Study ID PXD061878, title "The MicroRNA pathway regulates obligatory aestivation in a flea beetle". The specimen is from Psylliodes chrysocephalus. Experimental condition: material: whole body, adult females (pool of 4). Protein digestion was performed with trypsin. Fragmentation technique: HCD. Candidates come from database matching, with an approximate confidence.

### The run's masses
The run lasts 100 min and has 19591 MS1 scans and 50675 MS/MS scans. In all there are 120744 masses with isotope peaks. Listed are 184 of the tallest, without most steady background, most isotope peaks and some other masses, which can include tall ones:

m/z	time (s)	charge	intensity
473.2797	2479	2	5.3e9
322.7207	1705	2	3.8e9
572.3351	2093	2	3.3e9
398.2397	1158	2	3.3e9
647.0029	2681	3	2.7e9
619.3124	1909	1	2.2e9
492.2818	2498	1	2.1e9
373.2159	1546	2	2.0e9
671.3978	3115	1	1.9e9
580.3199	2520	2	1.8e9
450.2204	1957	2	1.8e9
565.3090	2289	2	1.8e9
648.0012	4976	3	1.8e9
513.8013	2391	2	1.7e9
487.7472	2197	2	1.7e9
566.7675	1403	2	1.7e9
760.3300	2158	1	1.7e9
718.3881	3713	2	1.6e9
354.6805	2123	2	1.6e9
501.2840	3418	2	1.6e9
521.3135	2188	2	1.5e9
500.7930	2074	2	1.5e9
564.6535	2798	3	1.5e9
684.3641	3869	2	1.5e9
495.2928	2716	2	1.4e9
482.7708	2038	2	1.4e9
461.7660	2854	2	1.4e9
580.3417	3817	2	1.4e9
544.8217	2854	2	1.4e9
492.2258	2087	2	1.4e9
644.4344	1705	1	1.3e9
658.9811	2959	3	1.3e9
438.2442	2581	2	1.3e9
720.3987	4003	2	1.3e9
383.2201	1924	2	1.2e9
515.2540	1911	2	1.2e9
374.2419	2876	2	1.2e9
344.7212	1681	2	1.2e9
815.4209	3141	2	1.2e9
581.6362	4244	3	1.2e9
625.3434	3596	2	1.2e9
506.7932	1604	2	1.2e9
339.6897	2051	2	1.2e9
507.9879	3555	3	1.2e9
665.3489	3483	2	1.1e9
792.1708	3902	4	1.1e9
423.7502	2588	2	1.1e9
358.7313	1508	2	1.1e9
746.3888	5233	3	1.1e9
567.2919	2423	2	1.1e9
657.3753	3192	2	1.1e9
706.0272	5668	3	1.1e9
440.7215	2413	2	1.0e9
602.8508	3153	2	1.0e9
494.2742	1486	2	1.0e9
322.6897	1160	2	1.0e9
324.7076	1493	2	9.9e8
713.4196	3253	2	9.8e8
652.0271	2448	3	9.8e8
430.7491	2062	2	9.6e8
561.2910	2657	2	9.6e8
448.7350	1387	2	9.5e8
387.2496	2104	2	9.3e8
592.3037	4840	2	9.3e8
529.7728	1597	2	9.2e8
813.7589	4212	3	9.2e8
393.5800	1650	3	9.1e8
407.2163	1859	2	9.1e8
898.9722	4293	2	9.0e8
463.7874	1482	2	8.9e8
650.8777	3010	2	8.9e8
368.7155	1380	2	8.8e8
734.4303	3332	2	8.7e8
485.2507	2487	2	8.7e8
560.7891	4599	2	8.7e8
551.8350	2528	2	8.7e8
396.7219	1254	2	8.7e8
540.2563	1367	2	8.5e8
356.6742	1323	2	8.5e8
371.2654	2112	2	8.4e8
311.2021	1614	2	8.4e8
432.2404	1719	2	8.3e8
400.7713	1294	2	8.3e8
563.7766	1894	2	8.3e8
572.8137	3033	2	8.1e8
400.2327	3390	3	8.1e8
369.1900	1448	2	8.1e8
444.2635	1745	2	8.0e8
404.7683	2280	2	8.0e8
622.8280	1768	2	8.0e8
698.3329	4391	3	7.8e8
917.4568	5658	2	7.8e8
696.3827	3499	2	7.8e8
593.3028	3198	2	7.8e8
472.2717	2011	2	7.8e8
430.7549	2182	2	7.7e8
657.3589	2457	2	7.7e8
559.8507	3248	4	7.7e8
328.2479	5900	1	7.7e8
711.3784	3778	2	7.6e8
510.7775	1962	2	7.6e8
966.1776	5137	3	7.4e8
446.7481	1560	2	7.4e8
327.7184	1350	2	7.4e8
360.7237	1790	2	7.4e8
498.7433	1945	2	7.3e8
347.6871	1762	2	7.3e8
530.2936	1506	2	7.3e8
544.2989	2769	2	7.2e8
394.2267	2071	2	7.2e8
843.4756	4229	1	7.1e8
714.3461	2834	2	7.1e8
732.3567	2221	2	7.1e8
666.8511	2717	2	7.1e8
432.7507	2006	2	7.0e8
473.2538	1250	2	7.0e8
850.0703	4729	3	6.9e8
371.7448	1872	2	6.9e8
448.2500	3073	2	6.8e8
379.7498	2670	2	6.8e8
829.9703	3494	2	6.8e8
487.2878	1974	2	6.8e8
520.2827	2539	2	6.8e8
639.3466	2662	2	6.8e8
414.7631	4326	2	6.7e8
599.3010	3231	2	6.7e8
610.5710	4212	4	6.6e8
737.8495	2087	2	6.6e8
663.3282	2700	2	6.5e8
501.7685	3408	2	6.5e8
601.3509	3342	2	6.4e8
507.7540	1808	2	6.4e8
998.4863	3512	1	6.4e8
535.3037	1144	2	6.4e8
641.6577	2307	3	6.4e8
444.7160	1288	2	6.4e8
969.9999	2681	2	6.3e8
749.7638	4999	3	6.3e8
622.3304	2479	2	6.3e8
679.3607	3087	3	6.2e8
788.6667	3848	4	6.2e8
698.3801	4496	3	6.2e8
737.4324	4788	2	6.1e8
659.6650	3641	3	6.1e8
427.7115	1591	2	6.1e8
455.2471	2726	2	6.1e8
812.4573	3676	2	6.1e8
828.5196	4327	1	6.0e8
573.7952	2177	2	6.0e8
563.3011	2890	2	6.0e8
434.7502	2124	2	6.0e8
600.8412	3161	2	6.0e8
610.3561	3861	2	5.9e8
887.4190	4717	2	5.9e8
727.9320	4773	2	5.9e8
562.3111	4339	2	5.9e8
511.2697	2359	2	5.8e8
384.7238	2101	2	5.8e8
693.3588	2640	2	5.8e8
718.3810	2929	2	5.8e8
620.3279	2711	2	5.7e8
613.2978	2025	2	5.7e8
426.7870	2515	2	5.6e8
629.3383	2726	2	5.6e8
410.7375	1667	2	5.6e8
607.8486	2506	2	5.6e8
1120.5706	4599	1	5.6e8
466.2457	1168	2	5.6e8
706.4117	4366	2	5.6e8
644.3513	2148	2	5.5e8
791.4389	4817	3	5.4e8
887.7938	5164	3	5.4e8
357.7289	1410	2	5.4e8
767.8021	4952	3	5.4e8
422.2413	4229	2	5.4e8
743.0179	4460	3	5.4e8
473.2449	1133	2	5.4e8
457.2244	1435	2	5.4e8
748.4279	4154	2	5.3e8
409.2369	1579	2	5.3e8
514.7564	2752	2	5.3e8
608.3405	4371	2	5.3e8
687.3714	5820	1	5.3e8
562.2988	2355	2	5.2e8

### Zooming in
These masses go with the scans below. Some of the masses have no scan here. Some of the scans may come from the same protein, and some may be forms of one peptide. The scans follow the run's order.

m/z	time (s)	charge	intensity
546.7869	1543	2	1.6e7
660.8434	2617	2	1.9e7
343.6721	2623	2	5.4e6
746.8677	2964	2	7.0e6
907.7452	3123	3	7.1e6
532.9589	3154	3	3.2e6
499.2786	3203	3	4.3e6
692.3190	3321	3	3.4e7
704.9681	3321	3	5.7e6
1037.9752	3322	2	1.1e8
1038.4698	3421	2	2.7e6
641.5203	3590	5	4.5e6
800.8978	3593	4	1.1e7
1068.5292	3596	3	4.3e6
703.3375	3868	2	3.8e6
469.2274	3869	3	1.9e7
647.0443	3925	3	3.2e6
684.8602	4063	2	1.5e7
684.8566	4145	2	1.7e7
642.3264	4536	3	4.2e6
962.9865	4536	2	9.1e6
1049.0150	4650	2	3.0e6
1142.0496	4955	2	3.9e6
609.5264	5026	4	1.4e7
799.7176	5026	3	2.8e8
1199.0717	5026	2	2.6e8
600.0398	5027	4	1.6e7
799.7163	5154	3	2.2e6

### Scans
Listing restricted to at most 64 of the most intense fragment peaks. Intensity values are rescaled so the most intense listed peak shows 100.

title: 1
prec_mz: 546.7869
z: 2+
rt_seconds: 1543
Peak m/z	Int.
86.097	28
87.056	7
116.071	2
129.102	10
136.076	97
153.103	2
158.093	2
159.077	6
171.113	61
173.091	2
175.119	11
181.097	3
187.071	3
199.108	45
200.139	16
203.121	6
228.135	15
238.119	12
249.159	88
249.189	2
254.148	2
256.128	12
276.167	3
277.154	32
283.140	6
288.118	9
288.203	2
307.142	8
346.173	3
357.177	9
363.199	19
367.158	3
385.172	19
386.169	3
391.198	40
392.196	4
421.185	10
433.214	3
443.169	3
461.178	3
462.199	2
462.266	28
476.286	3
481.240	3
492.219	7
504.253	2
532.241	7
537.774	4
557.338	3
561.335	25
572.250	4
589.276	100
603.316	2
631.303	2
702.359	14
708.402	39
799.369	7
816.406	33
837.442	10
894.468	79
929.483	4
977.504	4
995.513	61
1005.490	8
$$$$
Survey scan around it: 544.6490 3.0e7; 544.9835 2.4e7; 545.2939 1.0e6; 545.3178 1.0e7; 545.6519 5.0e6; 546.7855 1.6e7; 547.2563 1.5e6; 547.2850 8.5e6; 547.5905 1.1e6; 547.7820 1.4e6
Fragment matches:
m/z 175.119: y1 +R
m/z 276.167: y2 +T
m/z 363.199: y3 +S
m/z 462.266: y4 +V
m/z 561.335: y5 +V
m/z 708.402: y6 +F
m/z 837.442: y7 +E
m/z 894.468: y8 +G
m/z 995.513: y9 +T
m/z 199.108: b2 +PT
m/z 256.128: b3 +G
m/z 385.172: b4 +E
m/z 532.241: b5 +F
m/z 631.303: b6 +V
m/z 158.093: y1-NH3
m/z 346.173: y3-NH3
m/z 977.504: y9-H2O
m/z 181.097: b2-H2O
m/z 238.119: b3-H2O
m/z 367.158: b4-H2O
m/z 171.113: a2
m/z 228.135: a3
m/z 357.177: a4
m/z 603.316: a6
m/z 159.077: TG internal
m/z 187.071: GE internal
m/z 288.118: TGE internal
Top hit: PTGEFVVSTR (99%)
Protein: arginine kinase (PSYICH_LOCUS4145, A0A9P0CNS8)

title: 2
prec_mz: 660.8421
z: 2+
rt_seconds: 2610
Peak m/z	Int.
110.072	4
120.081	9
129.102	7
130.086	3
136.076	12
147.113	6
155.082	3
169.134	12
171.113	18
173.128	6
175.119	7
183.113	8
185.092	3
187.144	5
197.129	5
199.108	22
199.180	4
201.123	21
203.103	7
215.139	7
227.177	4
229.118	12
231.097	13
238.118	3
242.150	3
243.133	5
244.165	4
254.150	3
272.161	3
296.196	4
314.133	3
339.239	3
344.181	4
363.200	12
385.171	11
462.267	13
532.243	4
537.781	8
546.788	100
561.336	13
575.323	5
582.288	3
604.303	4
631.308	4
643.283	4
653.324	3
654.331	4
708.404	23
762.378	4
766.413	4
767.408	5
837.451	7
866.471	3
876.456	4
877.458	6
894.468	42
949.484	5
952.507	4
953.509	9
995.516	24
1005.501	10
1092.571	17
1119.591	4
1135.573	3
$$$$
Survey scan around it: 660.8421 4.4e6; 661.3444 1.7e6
Relative to scan 1, the neutral mass is about 228.11 Da heavier. Shared peaks include scan 1's y1, y3, y4, y5, y6, y7, y8 and y9.
Fragment matches:
m/z 175.119: y1 +R
m/z 363.200: y3 +ST
m/z 462.267: y4 +V
m/z 561.336: y5 +V
m/z 708.404: y6 +F
m/z 837.451: y7 +E
m/z 894.468: y8 +G
m/z 995.516: y9 +T
m/z 1092.571: y10 +P
m/z 546.788: y10(2+)
m/z 604.303: y11(2+) +D
m/z 229.118: b2 +LD
m/z 876.456: y8-H2O
m/z 537.781: y10-H2O(2+)
m/z 201.123: a2
m/z 171.113: PT-CO internal
m/z 199.108: PT internal
m/z 314.133: DPT internal
m/z 385.171: PTGE internal
m/z 532.243: PTGEF internal
m/z 631.308: PTGEFV internal
m/z 120.081: immonium F
Top hit: LDPTGEFVVSTR (99%)
Protein: arginine kinase (PSYICH_LOCUS4145, A0A9P0CNS8)

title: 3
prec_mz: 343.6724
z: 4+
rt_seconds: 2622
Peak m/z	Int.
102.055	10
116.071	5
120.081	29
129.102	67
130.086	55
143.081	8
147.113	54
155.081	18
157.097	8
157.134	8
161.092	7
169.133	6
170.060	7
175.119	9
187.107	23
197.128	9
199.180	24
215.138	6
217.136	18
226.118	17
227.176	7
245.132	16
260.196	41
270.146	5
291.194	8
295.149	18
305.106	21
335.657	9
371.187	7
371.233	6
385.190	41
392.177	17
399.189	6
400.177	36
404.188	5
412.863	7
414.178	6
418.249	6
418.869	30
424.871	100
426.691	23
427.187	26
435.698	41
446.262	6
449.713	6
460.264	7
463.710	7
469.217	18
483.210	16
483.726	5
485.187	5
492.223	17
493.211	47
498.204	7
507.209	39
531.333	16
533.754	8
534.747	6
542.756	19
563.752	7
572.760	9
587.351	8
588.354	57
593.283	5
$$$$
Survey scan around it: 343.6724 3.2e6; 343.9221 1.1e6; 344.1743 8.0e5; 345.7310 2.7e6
Fragment matches:
m/z 147.113: y1 +K
m/z 260.196: y2 +L
m/z 446.262: y4 +GE
m/z 392.177: y7(2+) +GLE[Cation:Ca]
m/z 435.698: y8(2+) +S
m/z 542.756: y10(2+) +TL
m/z 593.283: y11(2+) +T
m/z 187.107: b2 +VS
m/z 129.102: y1-H2O
m/z 130.086: y1-NH3
m/z 371.233: y3-H2O
m/z 426.691: y8-H2O(2+)
m/z 427.187: y8-NH3(2+)
m/z 483.726: y9-NH3(2+)
m/z 533.754: y10-H2O(2+)
m/z 270.146: b3-H2O
m/z 371.187: b4-H2O
m/z 102.055: immonium E
Top hit: VSTTLSGLEGELK, carrying a calcium ion in place of two protons (+37.947 Da) at an undetermined site (90%)
Protein: arginine kinase (PSYICH_LOCUS4145, A0A9P0CNS8)

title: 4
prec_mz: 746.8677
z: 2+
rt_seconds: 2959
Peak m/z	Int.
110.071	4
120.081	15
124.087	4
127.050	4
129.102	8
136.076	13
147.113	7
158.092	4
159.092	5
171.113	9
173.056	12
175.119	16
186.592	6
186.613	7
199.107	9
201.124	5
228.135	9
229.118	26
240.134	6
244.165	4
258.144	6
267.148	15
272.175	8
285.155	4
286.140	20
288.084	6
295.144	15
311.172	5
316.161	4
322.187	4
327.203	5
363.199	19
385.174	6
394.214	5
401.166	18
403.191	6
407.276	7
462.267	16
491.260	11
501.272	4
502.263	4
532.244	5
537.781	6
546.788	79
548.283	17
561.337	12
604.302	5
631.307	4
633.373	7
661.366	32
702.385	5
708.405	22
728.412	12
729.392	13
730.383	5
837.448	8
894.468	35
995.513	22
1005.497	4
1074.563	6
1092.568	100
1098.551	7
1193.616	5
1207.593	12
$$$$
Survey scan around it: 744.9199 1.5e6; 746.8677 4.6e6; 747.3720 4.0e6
Relative to scan 2, this peptide measures about 172.05 Da heavier. The peaks in common include scan 2's y5, y6, y7, y8, y9, y10, y10(2+) and y11(2+). Moved by the same mass: that scan's b2 to 401.166 (b4 here).
Fragment matches:
m/z 175.119: y1 +R
m/z 363.199: y3 +ST
m/z 462.267: y4 +V
m/z 561.337: y5 +V
m/z 708.405: y6 +F
m/z 837.448: y7 +E
m/z 894.468: y8 +G
m/z 995.513: y9 +T
m/z 1092.568: y10 +P
m/z 546.788: y10(2+)
m/z 1207.593: y11 +D
m/z 604.302: y11(2+)
m/z 173.056: b2 +GD
m/z 286.140: b3 +L
m/z 401.166: b4 +D
m/z 158.092: y1-NH3
m/z 1074.563: y10-H2O
m/z 537.781: y10-H2O(2+)
m/z 258.144: a3
m/z 171.113: PT-CO internal
m/z 199.107: PT internal
m/z 201.124: DL-CO internal
m/z 229.118: DL internal
m/z 385.174: PTGE internal
m/z 532.244: PTGEF internal
m/z 631.307: PTGEFV internal
m/z 120.081: immonium F
Top hit: GDLDPTGEFVVSTR (99%)
Protein: arginine kinase (PSYICH_LOCUS4145, A0A9P0CNS8)

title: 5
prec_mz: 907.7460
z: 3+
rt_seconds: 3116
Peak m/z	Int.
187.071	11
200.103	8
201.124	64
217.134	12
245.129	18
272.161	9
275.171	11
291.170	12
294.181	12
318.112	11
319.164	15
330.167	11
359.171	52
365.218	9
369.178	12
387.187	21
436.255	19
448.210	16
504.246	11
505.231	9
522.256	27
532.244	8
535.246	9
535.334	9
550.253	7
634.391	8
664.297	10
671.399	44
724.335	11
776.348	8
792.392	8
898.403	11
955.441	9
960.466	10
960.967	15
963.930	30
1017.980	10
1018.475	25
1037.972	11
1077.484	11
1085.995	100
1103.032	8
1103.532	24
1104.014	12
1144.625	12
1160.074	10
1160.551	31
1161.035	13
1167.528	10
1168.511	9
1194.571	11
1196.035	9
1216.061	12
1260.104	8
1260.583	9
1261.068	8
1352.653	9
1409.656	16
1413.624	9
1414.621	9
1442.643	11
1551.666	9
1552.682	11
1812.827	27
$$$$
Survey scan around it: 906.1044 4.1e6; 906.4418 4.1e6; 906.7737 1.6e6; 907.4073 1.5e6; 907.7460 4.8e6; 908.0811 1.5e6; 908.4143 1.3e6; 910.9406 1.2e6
Fragment matches:
m/z 275.171: y2 +QK
m/z 664.297: y5 +EME
m/z 792.392: y6 +K
m/z 1442.643: y11
m/z 1812.827: y14 +PC[Carbamidomethyl]L
m/z 963.930: y15(2+) +N
m/z 1085.995: y17(2+) +PF
m/z 1167.528: y18(2+) +Y
m/z 1196.035: y19(2+) +G
m/z 201.124: b2 +SL
m/z 330.167: b3 +E
m/z 387.187: b4 +G
m/z 550.253: b5 +Y
m/z 898.403: y14-NH3(2+)
m/z 1077.484: y17-NH3(2+)
m/z 369.178: b4-H2O
m/z 532.244: b5-H2O
m/z 1260.583: b11-H2O
m/z 522.256: a5
m/z 359.171: PFN internal
Top hit: SLEGYPFNPC[Carbamidomethyl]LTEEQYKEMEQK isolated at M+1 (99%)
Protein: arginine kinase (PSYICH_LOCUS4145, A0A9P0CNS8)

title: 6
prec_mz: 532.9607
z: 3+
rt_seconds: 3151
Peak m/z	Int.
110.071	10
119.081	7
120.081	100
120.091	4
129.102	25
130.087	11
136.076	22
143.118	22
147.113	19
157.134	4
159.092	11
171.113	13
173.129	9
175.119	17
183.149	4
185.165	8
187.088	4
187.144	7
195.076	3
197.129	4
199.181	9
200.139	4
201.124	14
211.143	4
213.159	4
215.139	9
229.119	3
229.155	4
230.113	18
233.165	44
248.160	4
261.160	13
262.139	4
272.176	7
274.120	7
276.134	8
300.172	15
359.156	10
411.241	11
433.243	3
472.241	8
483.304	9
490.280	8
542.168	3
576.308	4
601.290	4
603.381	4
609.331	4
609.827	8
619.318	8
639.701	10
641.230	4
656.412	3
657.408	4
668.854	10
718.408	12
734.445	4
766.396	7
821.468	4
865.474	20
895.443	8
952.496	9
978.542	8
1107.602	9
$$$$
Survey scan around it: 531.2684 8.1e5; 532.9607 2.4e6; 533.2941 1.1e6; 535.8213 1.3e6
Fragment matches:
m/z 147.113: y1 +K
m/z 248.160: y2 +T
m/z 603.381: y5 +NLK
m/z 718.408: y6 +D
m/z 865.474: y7 +F
m/z 433.243: y7(2+)
m/z 1107.602: y9 +EI
m/z 668.854: y11(2+) +TQ
m/z 261.160: b2 +FL
m/z 129.102: y1-H2O
m/z 130.087: y1-NH3
m/z 609.331: y10-H2O(2+)
m/z 609.827: y10-NH3(2+)
m/z 233.165: a2
m/z 187.144: LT-CO internal
m/z 197.129: LT-H2O internal
m/z 215.139: LT internal
m/z 230.113: TQ internal
m/z 359.156: TQE internal
m/z 472.241: LTQE internal
m/z 120.081: immonium F
Top hit: FLTQEIFDNLKTK (95%)
Protein: arginine kinase (PSYICH_LOCUS4145, A0A9P0CNS8)

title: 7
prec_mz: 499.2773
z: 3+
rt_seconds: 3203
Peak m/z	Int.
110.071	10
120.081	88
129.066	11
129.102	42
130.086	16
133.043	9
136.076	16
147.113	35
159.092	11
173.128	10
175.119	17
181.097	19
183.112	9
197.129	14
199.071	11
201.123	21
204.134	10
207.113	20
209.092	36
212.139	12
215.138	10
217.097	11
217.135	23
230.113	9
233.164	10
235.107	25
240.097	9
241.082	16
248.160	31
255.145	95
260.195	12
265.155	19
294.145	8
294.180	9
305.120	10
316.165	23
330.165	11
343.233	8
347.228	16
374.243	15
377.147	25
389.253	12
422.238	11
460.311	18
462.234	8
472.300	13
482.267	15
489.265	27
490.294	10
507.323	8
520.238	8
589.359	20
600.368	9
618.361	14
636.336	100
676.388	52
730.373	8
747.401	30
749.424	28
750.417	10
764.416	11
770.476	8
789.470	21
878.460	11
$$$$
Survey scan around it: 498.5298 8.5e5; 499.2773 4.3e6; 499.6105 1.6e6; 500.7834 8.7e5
Fragment matches:
m/z 147.113: y1 +K
m/z 260.195: y2 +L
m/z 374.243: y3 +N
m/z 489.265: y4 +D
m/z 636.336: y5 +F
m/z 749.424: y6 +I
m/z 878.460: y7 +E
m/z 389.253: b3 +KFL
m/z 490.294: b4 +T
m/z 618.361: b5 +Q
m/z 747.401: b6 +E
m/z 129.102: y1-H2O
m/z 130.086: y1-NH3
m/z 730.373: b6-NH3
m/z 422.238: b7-NH3(2+)
m/z 377.147: FDN internal
m/z 120.081: immonium F
Top hit: KFLTQEIFDNLK (99%)
Protein: arginine kinase (PSYICH_LOCUS4145, A0A9P0CNS8)

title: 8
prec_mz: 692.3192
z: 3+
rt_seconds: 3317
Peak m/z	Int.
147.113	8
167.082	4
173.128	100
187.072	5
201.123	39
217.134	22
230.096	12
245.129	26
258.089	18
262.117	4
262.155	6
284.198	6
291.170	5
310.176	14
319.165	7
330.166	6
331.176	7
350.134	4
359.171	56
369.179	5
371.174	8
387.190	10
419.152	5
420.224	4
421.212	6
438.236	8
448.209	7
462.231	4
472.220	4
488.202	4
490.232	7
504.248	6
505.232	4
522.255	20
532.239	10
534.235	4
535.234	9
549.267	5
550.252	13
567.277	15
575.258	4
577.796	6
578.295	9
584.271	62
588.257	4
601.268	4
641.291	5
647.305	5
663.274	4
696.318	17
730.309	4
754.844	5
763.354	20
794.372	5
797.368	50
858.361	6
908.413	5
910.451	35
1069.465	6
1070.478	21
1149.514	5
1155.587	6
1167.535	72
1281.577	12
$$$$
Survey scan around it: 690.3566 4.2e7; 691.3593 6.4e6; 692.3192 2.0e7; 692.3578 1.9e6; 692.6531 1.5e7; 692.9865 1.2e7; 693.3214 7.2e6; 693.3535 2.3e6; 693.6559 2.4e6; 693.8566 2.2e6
Fragment matches:
m/z 147.113: y1 +K
m/z 310.176: y2 +Y
m/z 438.236: y3 +Q
m/z 567.277: y4 +E
m/z 696.318: y5 +E
m/z 797.368: y6 +T
m/z 910.451: y7 +L
m/z 1070.478: y8 +C[Carbamidomethyl]
m/z 1167.535: y9 +P
m/z 584.271: y9(2+)
m/z 1281.577: y10 +N
m/z 641.291: y10(2+)
m/z 763.354: y12(2+) +PF
m/z 201.123: b2 +SL
m/z 330.166: b3 +E
m/z 387.190: b4 +G
m/z 550.252: b5 +Y
m/z 647.305: b6 +P
m/z 794.372: b7 +F
m/z 908.413: b8 +N
m/z 420.224: y3-H2O
m/z 421.212: y3-NH3
m/z 549.267: y4-H2O
m/z 1149.514: y9-H2O
m/z 754.844: y12-NH3(2+)
m/z 369.179: b4-H2O
m/z 532.239: b5-H2O
m/z 173.128: a2
m/z 522.255: a5
m/z 187.072: EG internal
m/z 217.134: PF-CO internal
m/z 230.096: PC[Carbamidomethyl]-CO internal
m/z 245.129: PF internal
m/z 258.089: PC[Carbamidomethyl] internal
m/z 262.117: FN internal
m/z 350.134: EGY internal
m/z 359.171: PFN internal
m/z 371.174: PC[Carbamidomethyl]L internal
m/z 472.220: PC[Carbamidomethyl]LT internal
m/z 488.202: TEEQ internal
m/z 601.268: PC[Carbamidomethyl]LTE internal
m/z 730.309: PC[Carbamidomethyl]LTEE internal
Top hit: SLEGYPFNPC[Carbamidomethyl]LTEEQYK (99%)
Protein: arginine kinase (PSYICH_LOCUS4145, A0A9P0CNS8)

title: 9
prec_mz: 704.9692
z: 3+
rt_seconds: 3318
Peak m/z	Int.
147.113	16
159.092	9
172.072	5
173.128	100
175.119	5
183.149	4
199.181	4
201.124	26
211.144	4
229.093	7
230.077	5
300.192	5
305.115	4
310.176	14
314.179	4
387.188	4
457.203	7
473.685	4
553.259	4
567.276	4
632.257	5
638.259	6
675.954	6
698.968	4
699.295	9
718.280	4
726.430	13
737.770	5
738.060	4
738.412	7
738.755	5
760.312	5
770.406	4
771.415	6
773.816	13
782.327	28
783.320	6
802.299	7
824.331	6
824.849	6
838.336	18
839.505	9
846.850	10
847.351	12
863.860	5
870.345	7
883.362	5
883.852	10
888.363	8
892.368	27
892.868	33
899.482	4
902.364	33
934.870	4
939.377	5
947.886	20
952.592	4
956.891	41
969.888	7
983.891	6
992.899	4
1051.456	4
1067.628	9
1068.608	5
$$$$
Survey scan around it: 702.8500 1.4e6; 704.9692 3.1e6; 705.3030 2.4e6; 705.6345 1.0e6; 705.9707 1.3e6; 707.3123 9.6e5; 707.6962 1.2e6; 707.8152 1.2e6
Fragment matches:
m/z 147.113: y1 +K
m/z 310.176: y2 +Y
m/z 567.276: y4 +EQ
m/z 782.327: y12(2+)
m/z 863.860: y13(2+) +Y
m/z 892.368: y14(2+) +G
m/z 956.891: y15(2+) +E
m/z 638.259: y15(3+)
m/z 675.954: y16(3+) +L
m/z 201.124: b2 +SL
m/z 387.188: b4 +EG
m/z 773.816: y12-NH3(2+)
m/z 883.362: y14-H2O(2+)
m/z 883.852: y14-NH3(2+)
m/z 947.886: y15-H2O(2+)
m/z 173.128: a2
m/z 698.968: prec-H2O(3+)
m/z 699.295: prec-NH3(3+)
m/z 892.868: y14(2+) isotope
Top hit: SLEGYPFNPC[Carbamidomethyl]LTEEQYK with a calcium ion in place of two protons (+37.947 Da); the site is not settled (40%); alternatively anything else (60%)
Protein: arginine kinase (PSYICH_LOCUS4145, A0A9P0CNS8), if the peptide is right

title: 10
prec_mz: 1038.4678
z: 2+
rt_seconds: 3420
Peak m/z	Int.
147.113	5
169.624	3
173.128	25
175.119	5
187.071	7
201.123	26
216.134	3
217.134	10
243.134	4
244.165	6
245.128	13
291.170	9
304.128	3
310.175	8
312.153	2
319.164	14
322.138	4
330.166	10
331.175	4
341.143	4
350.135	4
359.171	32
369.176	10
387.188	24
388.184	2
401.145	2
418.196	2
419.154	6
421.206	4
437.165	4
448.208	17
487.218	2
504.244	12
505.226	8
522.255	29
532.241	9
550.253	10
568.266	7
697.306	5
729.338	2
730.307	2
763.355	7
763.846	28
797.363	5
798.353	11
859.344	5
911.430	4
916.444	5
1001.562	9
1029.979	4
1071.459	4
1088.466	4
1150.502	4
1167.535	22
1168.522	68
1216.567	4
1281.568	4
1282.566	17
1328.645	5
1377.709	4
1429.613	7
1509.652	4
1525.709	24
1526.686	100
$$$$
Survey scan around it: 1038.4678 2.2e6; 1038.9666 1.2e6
Relative to scan 8, the neutral mass is about 0.99 Da heavier. The peaks in common include scan 8's b2, b3, b4, b5, y1 and y2. Moved by the same mass: that scan's y4 to 568.266, y5 to 697.306, y6 to 798.353, y7 to 911.430, y8 to 1071.459.
Fragment matches:
m/z 147.113: y1 +K
m/z 310.175: y2 +Y
m/z 568.266: y4 +EQ[Deamidated]
m/z 697.306: y5 +E
m/z 798.353: y6 +T
m/z 911.430: y7 +L
m/z 1071.459: y8 +C[Carbamidomethyl]
m/z 1168.522: y9 +P
m/z 1282.566: y10 +N
m/z 1526.686: y12 +PF
m/z 763.846: y12(2+)
m/z 201.123: b2 +SL
m/z 330.166: b3 +E
m/z 387.188: b4 +G
m/z 550.253: b5 +Y
m/z 421.206: y3-H2O
m/z 1150.502: y9-H2O
m/z 1509.652: y12-NH3
m/z 312.153: b3-H2O
m/z 369.176: b4-H2O
m/z 532.241: b5-H2O
m/z 173.128: a2
m/z 522.255: a5
m/z 187.071: EG internal
m/z 217.134: PF-CO internal
m/z 243.134: LE internal
m/z 245.128: PF internal
m/z 350.135: EGY internal
m/z 359.171: PFN internal
m/z 729.338: PFNPC[Carbamidomethyl]L internal
m/z 730.307: PC[Carbamidomethyl]LTEE internal
Top hit: SLEGYPFNPC[Carbamidomethyl]LTEEQ[Deamidated]YK (95%)
Protein: arginine kinase (PSYICH_LOCUS4145, A0A9P0CNS8)

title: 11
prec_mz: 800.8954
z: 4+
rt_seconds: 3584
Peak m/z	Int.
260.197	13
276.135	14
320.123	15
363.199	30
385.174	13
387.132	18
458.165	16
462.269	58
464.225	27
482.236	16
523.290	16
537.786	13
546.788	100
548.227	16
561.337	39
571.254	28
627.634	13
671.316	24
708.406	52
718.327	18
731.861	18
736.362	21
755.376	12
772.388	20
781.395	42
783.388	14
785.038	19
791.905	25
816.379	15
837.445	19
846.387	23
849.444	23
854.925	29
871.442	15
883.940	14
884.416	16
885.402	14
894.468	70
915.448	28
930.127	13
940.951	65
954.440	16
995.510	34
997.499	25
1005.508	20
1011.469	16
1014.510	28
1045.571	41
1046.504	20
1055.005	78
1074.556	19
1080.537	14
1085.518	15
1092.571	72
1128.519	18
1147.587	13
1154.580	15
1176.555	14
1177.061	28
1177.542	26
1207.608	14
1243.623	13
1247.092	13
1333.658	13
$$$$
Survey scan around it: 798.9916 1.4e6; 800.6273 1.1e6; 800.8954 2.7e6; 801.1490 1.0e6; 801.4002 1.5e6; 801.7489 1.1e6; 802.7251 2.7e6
Relative to scan 4, this peptide measures about 1707.83 Da heavier. Shared peaks include that scan's y5, y6, y7, y8, y9, y10, y10(2+) and y11.
Fragment matches:
m/z 363.199: y3 +STR
m/z 462.269: y4 +V
m/z 561.337: y5 +V
m/z 708.406: y6 +F
m/z 837.445: y7 +E
m/z 894.468: y8 +G
m/z 995.510: y9 +T
m/z 1092.571: y10 +P
m/z 546.788: y10(2+)
m/z 1207.608: y11 +D
m/z 482.236: b4
m/z 731.861: b13(2+)
m/z 781.395: b14(2+) +V
m/z 854.925: b15(2+) +F
m/z 940.951: b17(2+) +GD
m/z 627.634: b17(3+)
m/z 997.499: b18(2+) +L
m/z 1055.005: b19(2+) +D
m/z 1247.092: b23(2+)
m/z 1074.556: y10-H2O
m/z 537.786: y10-H2O(2+)
m/z 464.225: b4-H2O
m/z 772.388: b14-H2O(2+)
m/z 1046.504: b19-NH3(2+)
m/z 320.123: FGD internal
m/z 385.174: PTGE internal
Top hit: TDKHPPKNWGDVSVFGDLDPTGEFVVSTR (99%)
Protein: arginine kinase (PSYICH_LOCUS4145, A0A9P0CNS8)

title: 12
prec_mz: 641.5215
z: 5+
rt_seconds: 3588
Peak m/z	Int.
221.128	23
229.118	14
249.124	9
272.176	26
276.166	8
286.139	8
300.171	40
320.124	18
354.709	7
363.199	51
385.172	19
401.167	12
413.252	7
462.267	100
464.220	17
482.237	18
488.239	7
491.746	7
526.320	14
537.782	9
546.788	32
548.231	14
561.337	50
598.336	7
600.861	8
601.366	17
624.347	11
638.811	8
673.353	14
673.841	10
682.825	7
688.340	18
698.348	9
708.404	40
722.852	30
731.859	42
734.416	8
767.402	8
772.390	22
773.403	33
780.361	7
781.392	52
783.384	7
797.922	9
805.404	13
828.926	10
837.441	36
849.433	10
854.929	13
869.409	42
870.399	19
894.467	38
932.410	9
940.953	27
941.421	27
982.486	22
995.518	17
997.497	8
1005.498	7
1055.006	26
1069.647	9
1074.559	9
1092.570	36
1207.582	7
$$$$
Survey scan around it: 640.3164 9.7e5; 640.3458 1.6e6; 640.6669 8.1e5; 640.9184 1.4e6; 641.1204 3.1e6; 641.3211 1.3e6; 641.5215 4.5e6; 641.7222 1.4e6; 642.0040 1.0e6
Fragment matches:
m/z 276.166: y2 +TR
m/z 363.199: y3 +S
m/z 462.267: y4 +V
m/z 561.337: y5 +V
m/z 708.404: y6 +F
m/z 354.709: y6(2+)
m/z 837.441: y7 +E
m/z 894.467: y8 +G
m/z 995.518: y9 +T
m/z 1092.570: y10 +P
m/z 546.788: y10(2+)
m/z 1207.582: y11 +D
m/z 482.237: b4
m/z 638.811: b11(2+)
m/z 688.340: b12(2+) +V
m/z 731.859: b13(2+) +S
m/z 488.239: b13(3+)
m/z 781.392: b14(2+) +V
m/z 854.929: b15(2+) +F
m/z 940.953: b17(2+) +GD
m/z 997.497: b18(2+) +L
m/z 1055.006: b19(2+) +D
m/z 1074.559: y10-H2O
m/z 537.782: y10-H2O(2+)
m/z 464.220: b4-H2O
m/z 722.852: b13-H2O(2+)
m/z 772.390: b14-H2O(2+)
m/z 229.118: DL internal
m/z 286.139: GDL internal
m/z 320.124: FGD internal
m/z 385.172: PTGE internal
m/z 401.167: GDLD internal
Top hit: TDKHPPKNWGDVSVFGDLDPTGEFVVSTR isolated at M+3 (99%)
Protein: arginine kinase (PSYICH_LOCUS4145, A0A9P0CNS8)

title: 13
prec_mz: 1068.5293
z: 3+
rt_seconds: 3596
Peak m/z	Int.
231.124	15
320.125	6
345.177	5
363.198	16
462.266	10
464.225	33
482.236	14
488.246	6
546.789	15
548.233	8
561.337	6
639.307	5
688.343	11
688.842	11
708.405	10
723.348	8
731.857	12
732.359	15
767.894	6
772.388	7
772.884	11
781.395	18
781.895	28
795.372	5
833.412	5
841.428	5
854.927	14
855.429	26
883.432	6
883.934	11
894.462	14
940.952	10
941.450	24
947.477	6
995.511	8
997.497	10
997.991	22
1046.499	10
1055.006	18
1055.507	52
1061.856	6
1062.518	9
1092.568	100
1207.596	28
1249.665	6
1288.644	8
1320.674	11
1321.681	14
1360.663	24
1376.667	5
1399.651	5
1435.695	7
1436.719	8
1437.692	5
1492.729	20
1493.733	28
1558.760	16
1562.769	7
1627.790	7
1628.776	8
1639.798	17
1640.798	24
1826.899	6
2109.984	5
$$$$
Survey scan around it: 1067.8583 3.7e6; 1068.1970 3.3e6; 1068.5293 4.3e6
Fragment matches:
m/z 363.198: y3 +STR
m/z 462.266: y4 +V
m/z 561.337: y5 +V
m/z 708.405: y6 +F
m/z 894.462: y8 +GE
m/z 995.511: y9 +T
m/z 1092.568: y10 +P
m/z 546.789: y10(2+)
m/z 1207.596: y11 +D
m/z 1320.674: y12 +L
m/z 1435.695: y13 +D
m/z 1492.729: y14 +G
m/z 1639.798: y15 +F
m/z 1360.663: y25(2+)
m/z 345.177: b3 +TDK
m/z 482.236: b4 +H
m/z 639.307: b11(2+)
m/z 1376.667: b12 +V
m/z 688.842: b12(2+)
m/z 732.359: b13(2+) +S
m/z 1562.769: b14 +V
m/z 781.895: b14(2+)
m/z 855.429: b15(2+) +F
m/z 883.934: b16(2+) +G
m/z 941.450: b17(2+) +D
m/z 997.991: b18(2+) +L
m/z 2109.984: b19 +D
m/z 1055.507: b19(2+)
m/z 464.225: b4-H2O
m/z 723.348: b13-H2O(2+)
m/z 772.884: b14-H2O(2+)
m/z 1046.499: b19-H2O(2+)
m/z 1061.856: prec-H2O(3+)
m/z 320.125: FGD internal
m/z 1321.681: y12 isotope
m/z 1493.733: y14 isotope
m/z 1640.798: y15 isotope
Top hit: TDKHPPKN[Deamidated]WGDVSVFGDLDPTGEFVVSTR isolated at M+2 (55%); alternatively TDKHPPKNWGDVSVFGDLDPTGEFVVSTR isolated at M+3 (30%)
Either deamidation, or the instrument picked a heavier isotope.
Protein: arginine kinase (PSYICH_LOCUS4145, A0A9P0CNS8)

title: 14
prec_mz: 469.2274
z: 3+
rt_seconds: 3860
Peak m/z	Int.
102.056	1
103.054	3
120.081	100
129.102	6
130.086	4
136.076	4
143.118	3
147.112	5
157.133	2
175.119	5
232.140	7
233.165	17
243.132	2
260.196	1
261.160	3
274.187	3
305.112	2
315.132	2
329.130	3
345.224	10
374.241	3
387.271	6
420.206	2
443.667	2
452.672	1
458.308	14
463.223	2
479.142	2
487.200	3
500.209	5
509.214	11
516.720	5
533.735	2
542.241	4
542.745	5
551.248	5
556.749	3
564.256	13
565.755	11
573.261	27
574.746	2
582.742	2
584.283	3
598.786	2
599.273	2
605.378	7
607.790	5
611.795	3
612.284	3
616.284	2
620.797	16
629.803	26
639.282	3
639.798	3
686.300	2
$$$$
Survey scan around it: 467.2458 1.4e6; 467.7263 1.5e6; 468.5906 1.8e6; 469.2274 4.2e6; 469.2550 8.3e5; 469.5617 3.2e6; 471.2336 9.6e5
Compared with scan 7, this peptide measures about 90.15 Da lighter. The peaks in common include scan 7's y1, y2 and y3.
Fragment matches:
m/z 147.112: y1 +K
m/z 260.196: y2 +L
m/z 374.241: y3 +N
m/z 573.261: y9(2+)
m/z 629.803: y10(2+) +L
m/z 420.206: y10(3+)
m/z 261.160: b2 +FL
m/z 129.102: y1-H2O
m/z 130.086: y1-NH3
m/z 564.256: y9-H2O(2+)
m/z 620.797: y10-H2O(2+)
m/z 233.165: a2
m/z 463.223: prec-H2O(3+)
m/z 120.081: immonium F
Top hit: FLTQEIFDNLK, carrying a calcium ion in place of two protons (+37.947 Da) at an undetermined site (90%)
Protein: arginine kinase (PSYICH_LOCUS4145, A0A9P0CNS8)

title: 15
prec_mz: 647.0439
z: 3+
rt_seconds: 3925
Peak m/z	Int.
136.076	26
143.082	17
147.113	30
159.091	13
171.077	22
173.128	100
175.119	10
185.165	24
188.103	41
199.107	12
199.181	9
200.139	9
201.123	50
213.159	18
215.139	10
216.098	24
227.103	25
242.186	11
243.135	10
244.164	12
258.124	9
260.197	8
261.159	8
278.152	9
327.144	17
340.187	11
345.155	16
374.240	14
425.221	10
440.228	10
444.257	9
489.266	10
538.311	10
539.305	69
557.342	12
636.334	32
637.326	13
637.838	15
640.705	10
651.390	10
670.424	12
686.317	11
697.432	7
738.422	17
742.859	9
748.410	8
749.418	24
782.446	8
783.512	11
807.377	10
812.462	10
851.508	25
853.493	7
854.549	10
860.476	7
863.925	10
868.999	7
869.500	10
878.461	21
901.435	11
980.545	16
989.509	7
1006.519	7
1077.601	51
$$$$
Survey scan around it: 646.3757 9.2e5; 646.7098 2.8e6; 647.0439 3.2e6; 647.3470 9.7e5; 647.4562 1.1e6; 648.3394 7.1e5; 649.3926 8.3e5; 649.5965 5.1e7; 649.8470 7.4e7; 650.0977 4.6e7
Fragment matches:
m/z 147.113: y1 +K
m/z 260.197: y2 +L
m/z 374.240: y3 +N
m/z 489.266: y4 +D
m/z 636.334: y5 +F
m/z 749.418: y6 +I
m/z 878.461: y7 +E
m/z 1006.519: y8 +Q
m/z 748.410: y12(2+)
m/z 812.462: y13(2+) +K
m/z 868.999: y14(2+) +L
m/z 201.123: b2 +SL
m/z 651.390: b11(2+)
m/z 782.446: b13(2+) +FD
m/z 242.186: y2-H2O
m/z 173.128: a2
m/z 640.705: prec-NH3(3+)
m/z 869.500: y14(2+) isotope
Top hit: SLLKKFLTQEIFDNLK isolated at M+2 (99%)
Protein: arginine kinase (PSYICH_LOCUS4145, A0A9P0CNS8)

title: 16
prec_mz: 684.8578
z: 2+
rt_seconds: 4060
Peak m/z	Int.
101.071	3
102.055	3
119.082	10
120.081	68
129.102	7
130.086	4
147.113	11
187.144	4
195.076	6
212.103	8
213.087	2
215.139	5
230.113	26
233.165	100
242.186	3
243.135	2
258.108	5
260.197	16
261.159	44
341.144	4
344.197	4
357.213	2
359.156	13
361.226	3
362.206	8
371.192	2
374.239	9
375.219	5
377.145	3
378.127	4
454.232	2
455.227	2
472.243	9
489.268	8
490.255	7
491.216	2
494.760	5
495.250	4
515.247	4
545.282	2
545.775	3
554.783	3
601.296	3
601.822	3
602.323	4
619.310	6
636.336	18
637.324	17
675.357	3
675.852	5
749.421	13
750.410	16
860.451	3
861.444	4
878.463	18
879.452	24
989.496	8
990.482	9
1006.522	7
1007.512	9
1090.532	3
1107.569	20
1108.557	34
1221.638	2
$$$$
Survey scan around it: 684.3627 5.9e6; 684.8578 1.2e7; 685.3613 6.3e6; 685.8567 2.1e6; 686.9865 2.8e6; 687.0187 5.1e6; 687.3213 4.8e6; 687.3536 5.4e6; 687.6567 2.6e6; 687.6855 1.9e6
Relative to scan 14, the neutral mass is about 36.96 Da lighter. Recurring here: that scan's b2, y1 and y2. Shifted by that mass, divided by the ion's charge: scan 14's y9(2+) to 554.783.
Fragment matches:
m/z 147.113: y1 +K
m/z 260.197: y2 +L
m/z 375.219: y3 +N[Deamidated]
m/z 490.255: y4 +D
m/z 637.324: y5 +F
m/z 750.410: y6 +I
m/z 1007.512: y8 +QE
m/z 1108.557: y9 +T
m/z 554.783: y9(2+)
m/z 1221.638: y10 +L
m/z 261.159: b2 +FL
m/z 362.206: b3 +T
m/z 619.310: b5 +QE
m/z 879.452: b7 +IF
m/z 129.102: y1-H2O
m/z 130.086: y1-NH3
m/z 242.186: y2-H2O
m/z 357.213: y3-H2O
m/z 472.243: y4-H2O
m/z 989.496: y8-H2O
m/z 990.482: y8-NH3
m/z 495.250: y8-H2O(2+)
m/z 1090.532: y9-H2O
m/z 545.775: y9-H2O(2+)
m/z 602.323: y10-H2O(2+)
m/z 344.197: b3-H2O
m/z 601.296: b5-H2O
m/z 861.444: b7-H2O
m/z 233.165: a2
m/z 675.852: prec-H2O(2+)
m/z 187.144: LT-CO internal
m/z 212.103: TQ-H2O internal
m/z 215.139: LT internal
m/z 230.113: TQ internal
m/z 243.135: EI internal
m/z 258.108: QE internal
m/z 341.144: TQE-H2O internal
m/z 359.156: TQE internal
m/z 371.192: QEI internal
m/z 491.216: IFDN[Deamidated] internal
m/z 101.071: immonium Q
m/z 102.055: immonium E
m/z 120.081: immonium F
Top hit: FLTQEIFDN[Deamidated]LK (50%); alternatively FLTQ[Deamidated]EIFDNLK (25%); alternatively anything else (25%)
Localization is not certain.
Protein: arginine kinase (PSYICH_LOCUS4145, A0A9P0CNS8), if the peptide is right

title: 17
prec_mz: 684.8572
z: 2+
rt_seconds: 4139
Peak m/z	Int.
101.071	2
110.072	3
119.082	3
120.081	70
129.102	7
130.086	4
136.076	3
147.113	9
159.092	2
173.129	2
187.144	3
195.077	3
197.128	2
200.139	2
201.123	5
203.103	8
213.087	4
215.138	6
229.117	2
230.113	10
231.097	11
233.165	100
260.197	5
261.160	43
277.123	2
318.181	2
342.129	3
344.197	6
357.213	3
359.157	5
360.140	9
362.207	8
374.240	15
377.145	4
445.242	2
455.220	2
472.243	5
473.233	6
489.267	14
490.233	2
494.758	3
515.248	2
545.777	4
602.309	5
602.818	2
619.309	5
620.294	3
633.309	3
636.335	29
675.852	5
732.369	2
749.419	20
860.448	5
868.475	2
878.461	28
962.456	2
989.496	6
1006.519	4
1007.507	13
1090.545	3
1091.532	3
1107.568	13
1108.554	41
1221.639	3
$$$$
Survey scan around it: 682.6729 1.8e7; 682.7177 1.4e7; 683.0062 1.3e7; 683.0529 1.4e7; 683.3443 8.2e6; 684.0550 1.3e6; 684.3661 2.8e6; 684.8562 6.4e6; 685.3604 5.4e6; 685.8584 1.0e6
Relative to scan 14, the neutral mass is about 36.96 Da lighter. Recurring here: scan 14's b2, y1, y2 and y3.
Fragment matches:
m/z 147.113: y1 +K
m/z 260.197: y2 +L
m/z 374.240: y3 +N
m/z 489.267: y4 +D
m/z 636.335: y5 +F
m/z 749.419: y6 +I
m/z 878.461: y7 +E
m/z 1007.507: y8 +Q[Deamidated]
m/z 1108.554: y9 +T
m/z 1221.639: y10 +L
m/z 261.160: b2 +FL
m/z 362.207: b3 +T
m/z 620.294: b5 +Q[Deamidated]E
m/z 129.102: y1-H2O
m/z 130.086: y1-NH3
m/z 357.213: y3-NH3
m/z 472.243: y4-NH3
m/z 619.309: y5-NH3
m/z 860.448: y7-H2O
m/z 989.496: y8-H2O
m/z 1090.545: y9-H2O
m/z 1091.532: y9-NH3
m/z 545.777: y9-H2O(2+)
m/z 344.197: b3-H2O
m/z 233.165: a2
m/z 675.852: prec-H2O(2+)
m/z 187.144: LT-CO internal
m/z 197.128: LT-H2O internal
m/z 203.103: TQ[Deamidated]-CO internal
m/z 213.087: TQ[Deamidated]-H2O internal
m/z 215.138: LT internal
m/z 231.097: TQ[Deamidated] internal
m/z 342.129: TQ[Deamidated]E-H2O internal
m/z 360.140: TQ[Deamidated]E internal
m/z 377.145: FDN internal
m/z 490.233: IFDN internal
m/z 120.081: immonium F
Top hit: FLTQ[Deamidated]EIFDNLK (99%)
Protein: arginine kinase (PSYICH_LOCUS4145, A0A9P0CNS8)

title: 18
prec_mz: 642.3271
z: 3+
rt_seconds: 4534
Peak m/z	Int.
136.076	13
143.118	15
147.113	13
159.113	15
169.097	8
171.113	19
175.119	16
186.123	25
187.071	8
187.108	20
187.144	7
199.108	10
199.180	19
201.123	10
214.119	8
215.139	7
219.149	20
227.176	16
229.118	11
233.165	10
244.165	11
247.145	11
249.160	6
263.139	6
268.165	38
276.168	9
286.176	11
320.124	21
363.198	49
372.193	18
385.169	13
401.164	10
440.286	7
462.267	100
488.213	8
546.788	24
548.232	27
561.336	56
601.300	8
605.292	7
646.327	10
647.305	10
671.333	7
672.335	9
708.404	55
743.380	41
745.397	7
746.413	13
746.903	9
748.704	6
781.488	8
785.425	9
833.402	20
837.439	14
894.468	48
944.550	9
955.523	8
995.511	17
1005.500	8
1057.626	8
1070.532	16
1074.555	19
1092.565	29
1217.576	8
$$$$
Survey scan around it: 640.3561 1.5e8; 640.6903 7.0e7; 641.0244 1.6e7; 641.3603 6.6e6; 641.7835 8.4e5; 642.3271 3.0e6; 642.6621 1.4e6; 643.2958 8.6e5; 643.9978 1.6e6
Relative to scan 4, this peptide measures about 432.24 Da heavier. Recurring here: scan 4's y4, y5, y6, y7, y8, y9, y10 and y10(2+). Moved by the same mass: scan 4's b2 to 605.292 (b6 here), b4 to 833.402 (b8 here).
Fragment matches:
m/z 175.119: y1 +R
m/z 276.168: y2 +T
m/z 363.198: y3 +S
m/z 462.267: y4 +V
m/z 561.336: y5 +V
m/z 708.404: y6 +F
m/z 837.439: y7 +E
m/z 894.468: y8 +G
m/z 995.511: y9 +T
m/z 1092.565: y10 +P
m/z 546.788: y10(2+)
m/z 187.108: b2 +VS
m/z 286.176: b3 +V
m/z 605.292: b6 +FGD
m/z 833.402: b8 +LD
m/z 1217.576: b12
m/z 1074.555: y10-H2O
m/z 169.097: b2-H2O
m/z 268.165: b3-H2O
m/z 159.113: a2
m/z 171.113: PT-CO internal
m/z 187.071: GE internal
m/z 199.108: PT internal
m/z 201.123: DL-CO internal
m/z 219.149: VF-CO internal
m/z 229.118: DL internal
m/z 247.145: VF internal
m/z 320.124: FGD internal
m/z 385.169: PTGE internal
m/z 401.164: GDLD internal
Top hit: VSVFGDLDPTGEFVVSTR (99%)
Protein: arginine kinase (PSYICH_LOCUS4145, A0A9P0CNS8)

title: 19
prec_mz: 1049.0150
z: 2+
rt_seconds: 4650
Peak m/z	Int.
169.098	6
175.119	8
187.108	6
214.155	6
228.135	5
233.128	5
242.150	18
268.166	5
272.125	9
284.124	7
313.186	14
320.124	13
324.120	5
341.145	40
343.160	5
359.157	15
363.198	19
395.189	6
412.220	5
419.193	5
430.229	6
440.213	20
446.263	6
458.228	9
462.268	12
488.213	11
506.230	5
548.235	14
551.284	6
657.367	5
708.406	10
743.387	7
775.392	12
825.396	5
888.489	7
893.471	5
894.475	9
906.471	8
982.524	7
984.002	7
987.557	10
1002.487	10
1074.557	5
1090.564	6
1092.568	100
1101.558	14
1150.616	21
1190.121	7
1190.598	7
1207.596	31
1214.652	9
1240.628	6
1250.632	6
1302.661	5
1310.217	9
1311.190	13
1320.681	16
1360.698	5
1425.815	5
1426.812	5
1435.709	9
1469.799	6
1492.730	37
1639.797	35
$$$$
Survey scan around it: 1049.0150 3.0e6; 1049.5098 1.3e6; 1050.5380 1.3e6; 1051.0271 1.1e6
Against scan 18, this peptide measures about 172.06 Da heavier. The peaks in common include scan 18's y1, y3, y4, y6, y8 and y10. Moved by the same mass: scan 18's b2 to 359.157 (b4 here), b3 to 458.228 (b5 here).
Fragment matches:
m/z 175.119: y1 +R
m/z 363.198: y3 +ST
m/z 462.268: y4 +V
m/z 708.406: y6 +FV
m/z 894.475: y8 +GE
m/z 1092.568: y10 +PT
m/z 1207.596: y11 +D
m/z 1320.681: y12 +L
m/z 1435.709: y13 +D
m/z 1492.730: y14 +G
m/z 1639.797: y15 +F
m/z 272.125: b3 +GDV
m/z 359.157: b4 +S
m/z 458.228: b5 +V
m/z 1074.557: y10-H2O
m/z 1302.661: y12-H2O
m/z 341.145: b4-H2O
m/z 440.213: b5-H2O
m/z 430.229: a5
m/z 169.098: VS-H2O internal
m/z 187.108: VS internal
m/z 320.124: FGD internal
m/z 419.193: VFGD internal
Top hit: GDVSVFGDLDPTGEFVVSTR (99%)
Protein: arginine kinase (PSYICH_LOCUS4145, A0A9P0CNS8)

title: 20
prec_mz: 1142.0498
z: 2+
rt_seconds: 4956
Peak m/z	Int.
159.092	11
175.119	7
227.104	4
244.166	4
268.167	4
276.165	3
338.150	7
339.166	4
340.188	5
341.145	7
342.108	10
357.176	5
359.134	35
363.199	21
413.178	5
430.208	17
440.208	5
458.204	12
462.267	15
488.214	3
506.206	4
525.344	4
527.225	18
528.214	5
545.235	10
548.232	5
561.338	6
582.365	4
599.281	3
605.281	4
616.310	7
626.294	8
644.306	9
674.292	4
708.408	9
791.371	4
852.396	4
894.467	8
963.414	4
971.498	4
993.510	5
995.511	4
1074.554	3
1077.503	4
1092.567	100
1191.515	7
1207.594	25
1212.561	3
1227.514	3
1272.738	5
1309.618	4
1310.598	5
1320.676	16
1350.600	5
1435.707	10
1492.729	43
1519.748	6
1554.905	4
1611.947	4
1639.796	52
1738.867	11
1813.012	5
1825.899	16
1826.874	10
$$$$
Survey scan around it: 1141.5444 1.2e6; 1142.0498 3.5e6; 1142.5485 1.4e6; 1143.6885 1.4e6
Against scan 19, this peptide measures about 186.07 Da heavier. The peaks in common include scan 19's y6, y8, y10, y11, y12, y13, y14 and y15. Shifted by that mass: that scan's b3 to 458.204 (b4 here), b4 to 545.235 (b5 here), b5 to 644.306 (b6 here).
Fragment matches:
m/z 175.119: y1 +R
m/z 276.165: y2 +T
m/z 363.199: y3 +S
m/z 462.267: y4 +V
m/z 561.338: y5 +V
m/z 708.408: y6 +F
m/z 894.467: y8 +GE
m/z 995.511: y9 +T
m/z 1092.567: y10 +P
m/z 1207.594: y11 +D
m/z 1320.676: y12 +L
m/z 1435.707: y13 +D
m/z 1492.729: y14 +G
m/z 1639.796: y15 +F
m/z 1738.867: y16 +V
m/z 1825.899: y17 +S
m/z 359.134: b3 +WGD
m/z 458.204: b4 +V
m/z 545.235: b5 +S
m/z 644.306: b6 +V
m/z 791.371: b7 +F
m/z 963.414: b9 +GD
m/z 1074.554: y10-H2O
m/z 527.225: b5-H2O
m/z 626.294: b6-H2O
m/z 430.208: a4
m/z 616.310: a6
m/z 159.092: immonium W
Top hit: WGDVSVFGDLDPTGEFVVSTR (99%)
Protein: arginine kinase (PSYICH_LOCUS4145, A0A9P0CNS8)

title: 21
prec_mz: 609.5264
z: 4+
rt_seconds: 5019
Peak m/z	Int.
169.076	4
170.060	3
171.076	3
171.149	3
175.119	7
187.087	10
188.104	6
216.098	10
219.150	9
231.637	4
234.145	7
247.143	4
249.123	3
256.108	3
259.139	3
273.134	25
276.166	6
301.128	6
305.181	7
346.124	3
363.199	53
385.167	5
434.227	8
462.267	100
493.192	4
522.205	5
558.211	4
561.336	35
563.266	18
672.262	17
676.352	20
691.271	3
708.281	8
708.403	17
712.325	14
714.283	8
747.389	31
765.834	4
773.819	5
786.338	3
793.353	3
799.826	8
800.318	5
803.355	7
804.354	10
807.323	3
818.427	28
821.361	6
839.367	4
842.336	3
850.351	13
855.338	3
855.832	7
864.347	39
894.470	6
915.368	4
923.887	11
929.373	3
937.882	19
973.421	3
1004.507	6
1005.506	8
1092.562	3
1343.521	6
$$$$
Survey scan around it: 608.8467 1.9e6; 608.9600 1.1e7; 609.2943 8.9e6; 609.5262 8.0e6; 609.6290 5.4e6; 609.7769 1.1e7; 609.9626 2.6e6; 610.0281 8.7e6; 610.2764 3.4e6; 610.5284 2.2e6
Against scan 20, the neutral mass is about 151.99 Da heavier. Recurring here: scan 20's y1, y2, y3, y4, y5, y6, y8 and y10.
Fragment matches:
m/z 175.119: y1 +R
m/z 276.166: y2 +T
m/z 363.199: y3 +S
m/z 462.267: y4 +V
m/z 231.637: y4(2+)
m/z 561.336: y5 +V
m/z 708.403: y6 +F
m/z 894.470: y8 +GE
m/z 1092.562: y10 +PT
m/z 765.834: y14(2+)
m/z 839.367: y15(2+) +F
m/z 301.128: b2 +NW
m/z 1343.521: b12
m/z 259.139: y2-NH3
m/z 273.134: a2
Top hit: NWGDVSVFGDLDPTGEFVVSTR with a calcium ion in place of two protons (+37.947 Da) (unlocalised) (90%)
Protein: arginine kinase (PSYICH_LOCUS4145, A0A9P0CNS8)

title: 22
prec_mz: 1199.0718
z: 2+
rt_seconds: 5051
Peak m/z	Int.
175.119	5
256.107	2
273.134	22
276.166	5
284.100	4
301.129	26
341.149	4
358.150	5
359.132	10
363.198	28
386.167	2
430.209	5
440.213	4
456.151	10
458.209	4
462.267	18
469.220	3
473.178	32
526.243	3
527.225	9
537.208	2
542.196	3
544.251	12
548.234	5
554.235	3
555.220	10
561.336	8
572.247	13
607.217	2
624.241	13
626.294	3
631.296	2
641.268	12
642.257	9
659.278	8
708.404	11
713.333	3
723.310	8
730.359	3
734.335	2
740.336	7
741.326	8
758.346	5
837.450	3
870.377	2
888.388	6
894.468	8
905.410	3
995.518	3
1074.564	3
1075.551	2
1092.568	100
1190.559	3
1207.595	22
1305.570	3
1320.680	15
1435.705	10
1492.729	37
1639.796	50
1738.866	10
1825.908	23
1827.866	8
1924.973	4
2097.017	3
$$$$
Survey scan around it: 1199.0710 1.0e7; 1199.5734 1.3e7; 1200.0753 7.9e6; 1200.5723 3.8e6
Against scan 21, the neutral mass is about 37.95 Da lighter. Recurring here: that scan's y1, y2, y3, y4, y5, y6, y8 and y10. Moved by the same mass: that scan's b12 to 1305.570.
Fragment matches:
m/z 175.119: y1 +R
m/z 276.166: y2 +T
m/z 363.198: y3 +S
m/z 462.267: y4 +V
m/z 561.336: y5 +V
m/z 708.404: y6 +F
m/z 837.450: y7 +E
m/z 894.468: y8 +G
m/z 995.518: y9 +T
m/z 1092.568: y10 +P
m/z 1207.595: y11 +D
m/z 1320.680: y12 +L
m/z 1435.705: y13 +D
m/z 1492.729: y14 +G
m/z 1639.796: y15 +F
m/z 1738.866: y16 +V
m/z 1825.908: y17 +S
m/z 1924.973: y18 +V
m/z 2097.017: y20 +GD
m/z 301.129: b2 +NW
m/z 358.150: b3 +G
m/z 473.178: b4 +D
m/z 572.247: b5 +V
m/z 659.278: b6 +S
m/z 758.346: b7 +V
m/z 905.410: b8 +F
m/z 1305.570: b12
m/z 1074.564: y10-H2O
m/z 1075.551: y10-NH3
m/z 284.100: b2-NH3
m/z 456.151: b4-NH3
m/z 554.235: b5-H2O
m/z 555.220: b5-NH3
m/z 641.268: b6-H2O
m/z 642.257: b6-NH3
m/z 740.336: b7-H2O
m/z 741.326: b7-NH3
m/z 888.388: b8-NH3
m/z 273.134: a2
m/z 544.251: a5
m/z 359.132: WGD internal
Top hit: NWGDVSVFGDLDPTGEFVVSTR (99%)
Protein: arginine kinase (PSYICH_LOCUS4145, A0A9P0CNS8)

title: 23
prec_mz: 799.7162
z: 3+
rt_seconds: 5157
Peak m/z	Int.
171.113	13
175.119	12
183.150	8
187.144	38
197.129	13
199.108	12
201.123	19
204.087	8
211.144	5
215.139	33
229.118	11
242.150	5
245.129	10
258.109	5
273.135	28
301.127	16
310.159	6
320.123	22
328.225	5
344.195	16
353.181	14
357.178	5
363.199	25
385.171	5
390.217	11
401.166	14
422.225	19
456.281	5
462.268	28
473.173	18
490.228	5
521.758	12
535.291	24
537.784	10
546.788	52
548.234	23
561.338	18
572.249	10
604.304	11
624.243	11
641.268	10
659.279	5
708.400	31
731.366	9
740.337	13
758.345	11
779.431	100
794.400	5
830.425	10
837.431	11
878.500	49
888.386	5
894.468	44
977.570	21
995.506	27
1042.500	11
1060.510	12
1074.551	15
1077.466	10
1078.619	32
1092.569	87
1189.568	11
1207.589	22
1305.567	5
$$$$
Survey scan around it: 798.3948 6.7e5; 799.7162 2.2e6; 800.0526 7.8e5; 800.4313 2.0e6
The same neutral mass as scan 22, at another charge, but 2 min later. Shared peaks include scan 22's y4, y5, y6, y7, y8, y9, y10 and y11.
Fragment matches:
m/z 175.119: y1 +R
m/z 363.199: y3 +ST
m/z 462.268: y4 +V
m/z 561.338: y5 +V
m/z 708.400: y6 +F
m/z 837.431: y7 +E
m/z 894.468: y8 +G
m/z 995.506: y9 +T
m/z 1092.569: y10 +P
m/z 546.788: y10(2+)
m/z 1207.589: y11 +D
m/z 604.304: y11(2+)
m/z 301.127: b2 +NW
m/z 473.173: b4 +GD
m/z 572.249: b5 +V
m/z 659.279: b6 +S
m/z 758.345: b7 +V
m/z 1077.466: b10 +FGD
m/z 1305.567: b12 +LD
m/z 1074.551: y10-H2O
m/z 537.784: y10-H2O(2+)
m/z 1189.568: y11-H2O
m/z 641.268: b6-H2O
m/z 740.337: b7-H2O
m/z 888.386: b8-NH3
m/z 273.135: a2
m/z 171.113: PT-CO internal
m/z 199.108: PT internal
m/z 201.123: DL-CO internal
m/z 229.118: DL internal
m/z 320.123: FGD internal
m/z 385.171: PTGE internal
m/z 401.166: GDLD internal
Top hit: NWGDVSVFGDLDPTGEFVVSTR (99%)
Protein: arginine kinase (PSYICH_LOCUS4145, A0A9P0CNS8)
Likely also present: TILQDSTATEFLTVVPFLSTSK (3+), giving b2 215.139, b3 328.225, y4 422.225, b4 456.281, y7 779.431, b8 830.425, y8 878.500, y9 977.570, b10 1060.510, y10 1078.619

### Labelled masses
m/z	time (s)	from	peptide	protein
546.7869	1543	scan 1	PTGEFVVSTR	arginine kinase (A0A9P0CNS8)
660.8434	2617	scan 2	LDPTGEFVVSTR	arginine kinase (A0A9P0CNS8)
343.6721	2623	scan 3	VSTTLSGLEGELK with a calcium ion in place of two protons (+37.947 Da); the site is not settled	arginine kinase (A0A9P0CNS8)
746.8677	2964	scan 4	GDLDPTGEFVVSTR	arginine kinase (A0A9P0CNS8)
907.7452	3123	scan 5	SLEGYPFNPC[Carbamidomethyl]LTEEQYKEMEQK isolated at M+1	arginine kinase (A0A9P0CNS8)
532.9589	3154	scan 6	FLTQEIFDNLKTK	arginine kinase (A0A9P0CNS8)
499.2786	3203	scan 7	KFLTQEIFDNLK	arginine kinase (A0A9P0CNS8)
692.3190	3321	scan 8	SLEGYPFNPC[Carbamidomethyl]LTEEQYK	arginine kinase (A0A9P0CNS8)
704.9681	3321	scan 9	SLEGYPFNPC[Carbamidomethyl]LTEEQYK and a calcium ion in place of two protons (+37.947 Da), position not fixed by the fragments (only a guess)	arginine kinase (A0A9P0CNS8), if the peptide is right
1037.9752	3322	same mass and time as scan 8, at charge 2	SLEGYPFNPC[Carbamidomethyl]LTEEQYK	arginine kinase (A0A9P0CNS8)
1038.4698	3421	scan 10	SLEGYPFNPC[Carbamidomethyl]LTEEQ[Deamidated]YK	arginine kinase (A0A9P0CNS8)
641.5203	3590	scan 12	TDKHPPKNWGDVSVFGDLDPTGEFVVSTR isolated at M+3	arginine kinase (A0A9P0CNS8)
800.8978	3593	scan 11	TDKHPPKNWGDVSVFGDLDPTGEFVVSTR	arginine kinase (A0A9P0CNS8)
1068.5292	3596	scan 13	TDKHPPKN[Deamidated]WGDVSVFGDLDPTGEFVVSTR isolated at M+2 (uncertain)	arginine kinase (A0A9P0CNS8)
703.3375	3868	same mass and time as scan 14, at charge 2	FLTQEIFDNLK plus a calcium ion in place of two protons (+37.947 Da), site not determined	arginine kinase (A0A9P0CNS8)
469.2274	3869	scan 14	FLTQEIFDNLK, carrying a calcium ion in place of two protons (+37.947 Da) at an undetermined site	arginine kinase (A0A9P0CNS8)
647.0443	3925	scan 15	SLLKKFLTQEIFDNLK isolated at M+2	arginine kinase (A0A9P0CNS8)
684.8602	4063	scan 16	FLTQEIFDN[Deamidated]LK (uncertain)	arginine kinase (A0A9P0CNS8), if the peptide is right
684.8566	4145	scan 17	FLTQ[Deamidated]EIFDNLK	arginine kinase (A0A9P0CNS8)
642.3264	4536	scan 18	VSVFGDLDPTGEFVVSTR	arginine kinase (A0A9P0CNS8)
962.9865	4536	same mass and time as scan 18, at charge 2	VSVFGDLDPTGEFVVSTR	arginine kinase (A0A9P0CNS8)
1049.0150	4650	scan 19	GDVSVFGDLDPTGEFVVSTR	arginine kinase (A0A9P0CNS8)
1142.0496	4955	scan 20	WGDVSVFGDLDPTGEFVVSTR	arginine kinase (A0A9P0CNS8)
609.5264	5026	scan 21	NWGDVSVFGDLDPTGEFVVSTR with a calcium ion in place of two protons (+37.947 Da); the site is not settled	arginine kinase (A0A9P0CNS8)
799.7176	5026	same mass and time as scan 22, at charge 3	NWGDVSVFGDLDPTGEFVVSTR	arginine kinase (A0A9P0CNS8)
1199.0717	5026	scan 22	NWGDVSVFGDLDPTGEFVVSTR	arginine kinase (A0A9P0CNS8)
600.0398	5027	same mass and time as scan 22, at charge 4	NWGDVSVFGDLDPTGEFVVSTR	arginine kinase (A0A9P0CNS8)
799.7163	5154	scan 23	NWGDVSVFGDLDPTGEFVVSTR	arginine kinase (A0A9P0CNS8)

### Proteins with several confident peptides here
- Scans 1, 2, 3, 4, 5, 6, 7, 8, 10, 11, 12, 13, 14, 15, 17, 18, 19, 20, 21, 22 and 23: 15 peptides of arginine kinase (PSYICH_LOCUS4145, A0A9P0CNS8). These scans cover residues 24-41, 96-124 and 130-164 of its 356 residues. Scans 9 and 16 may belong here too.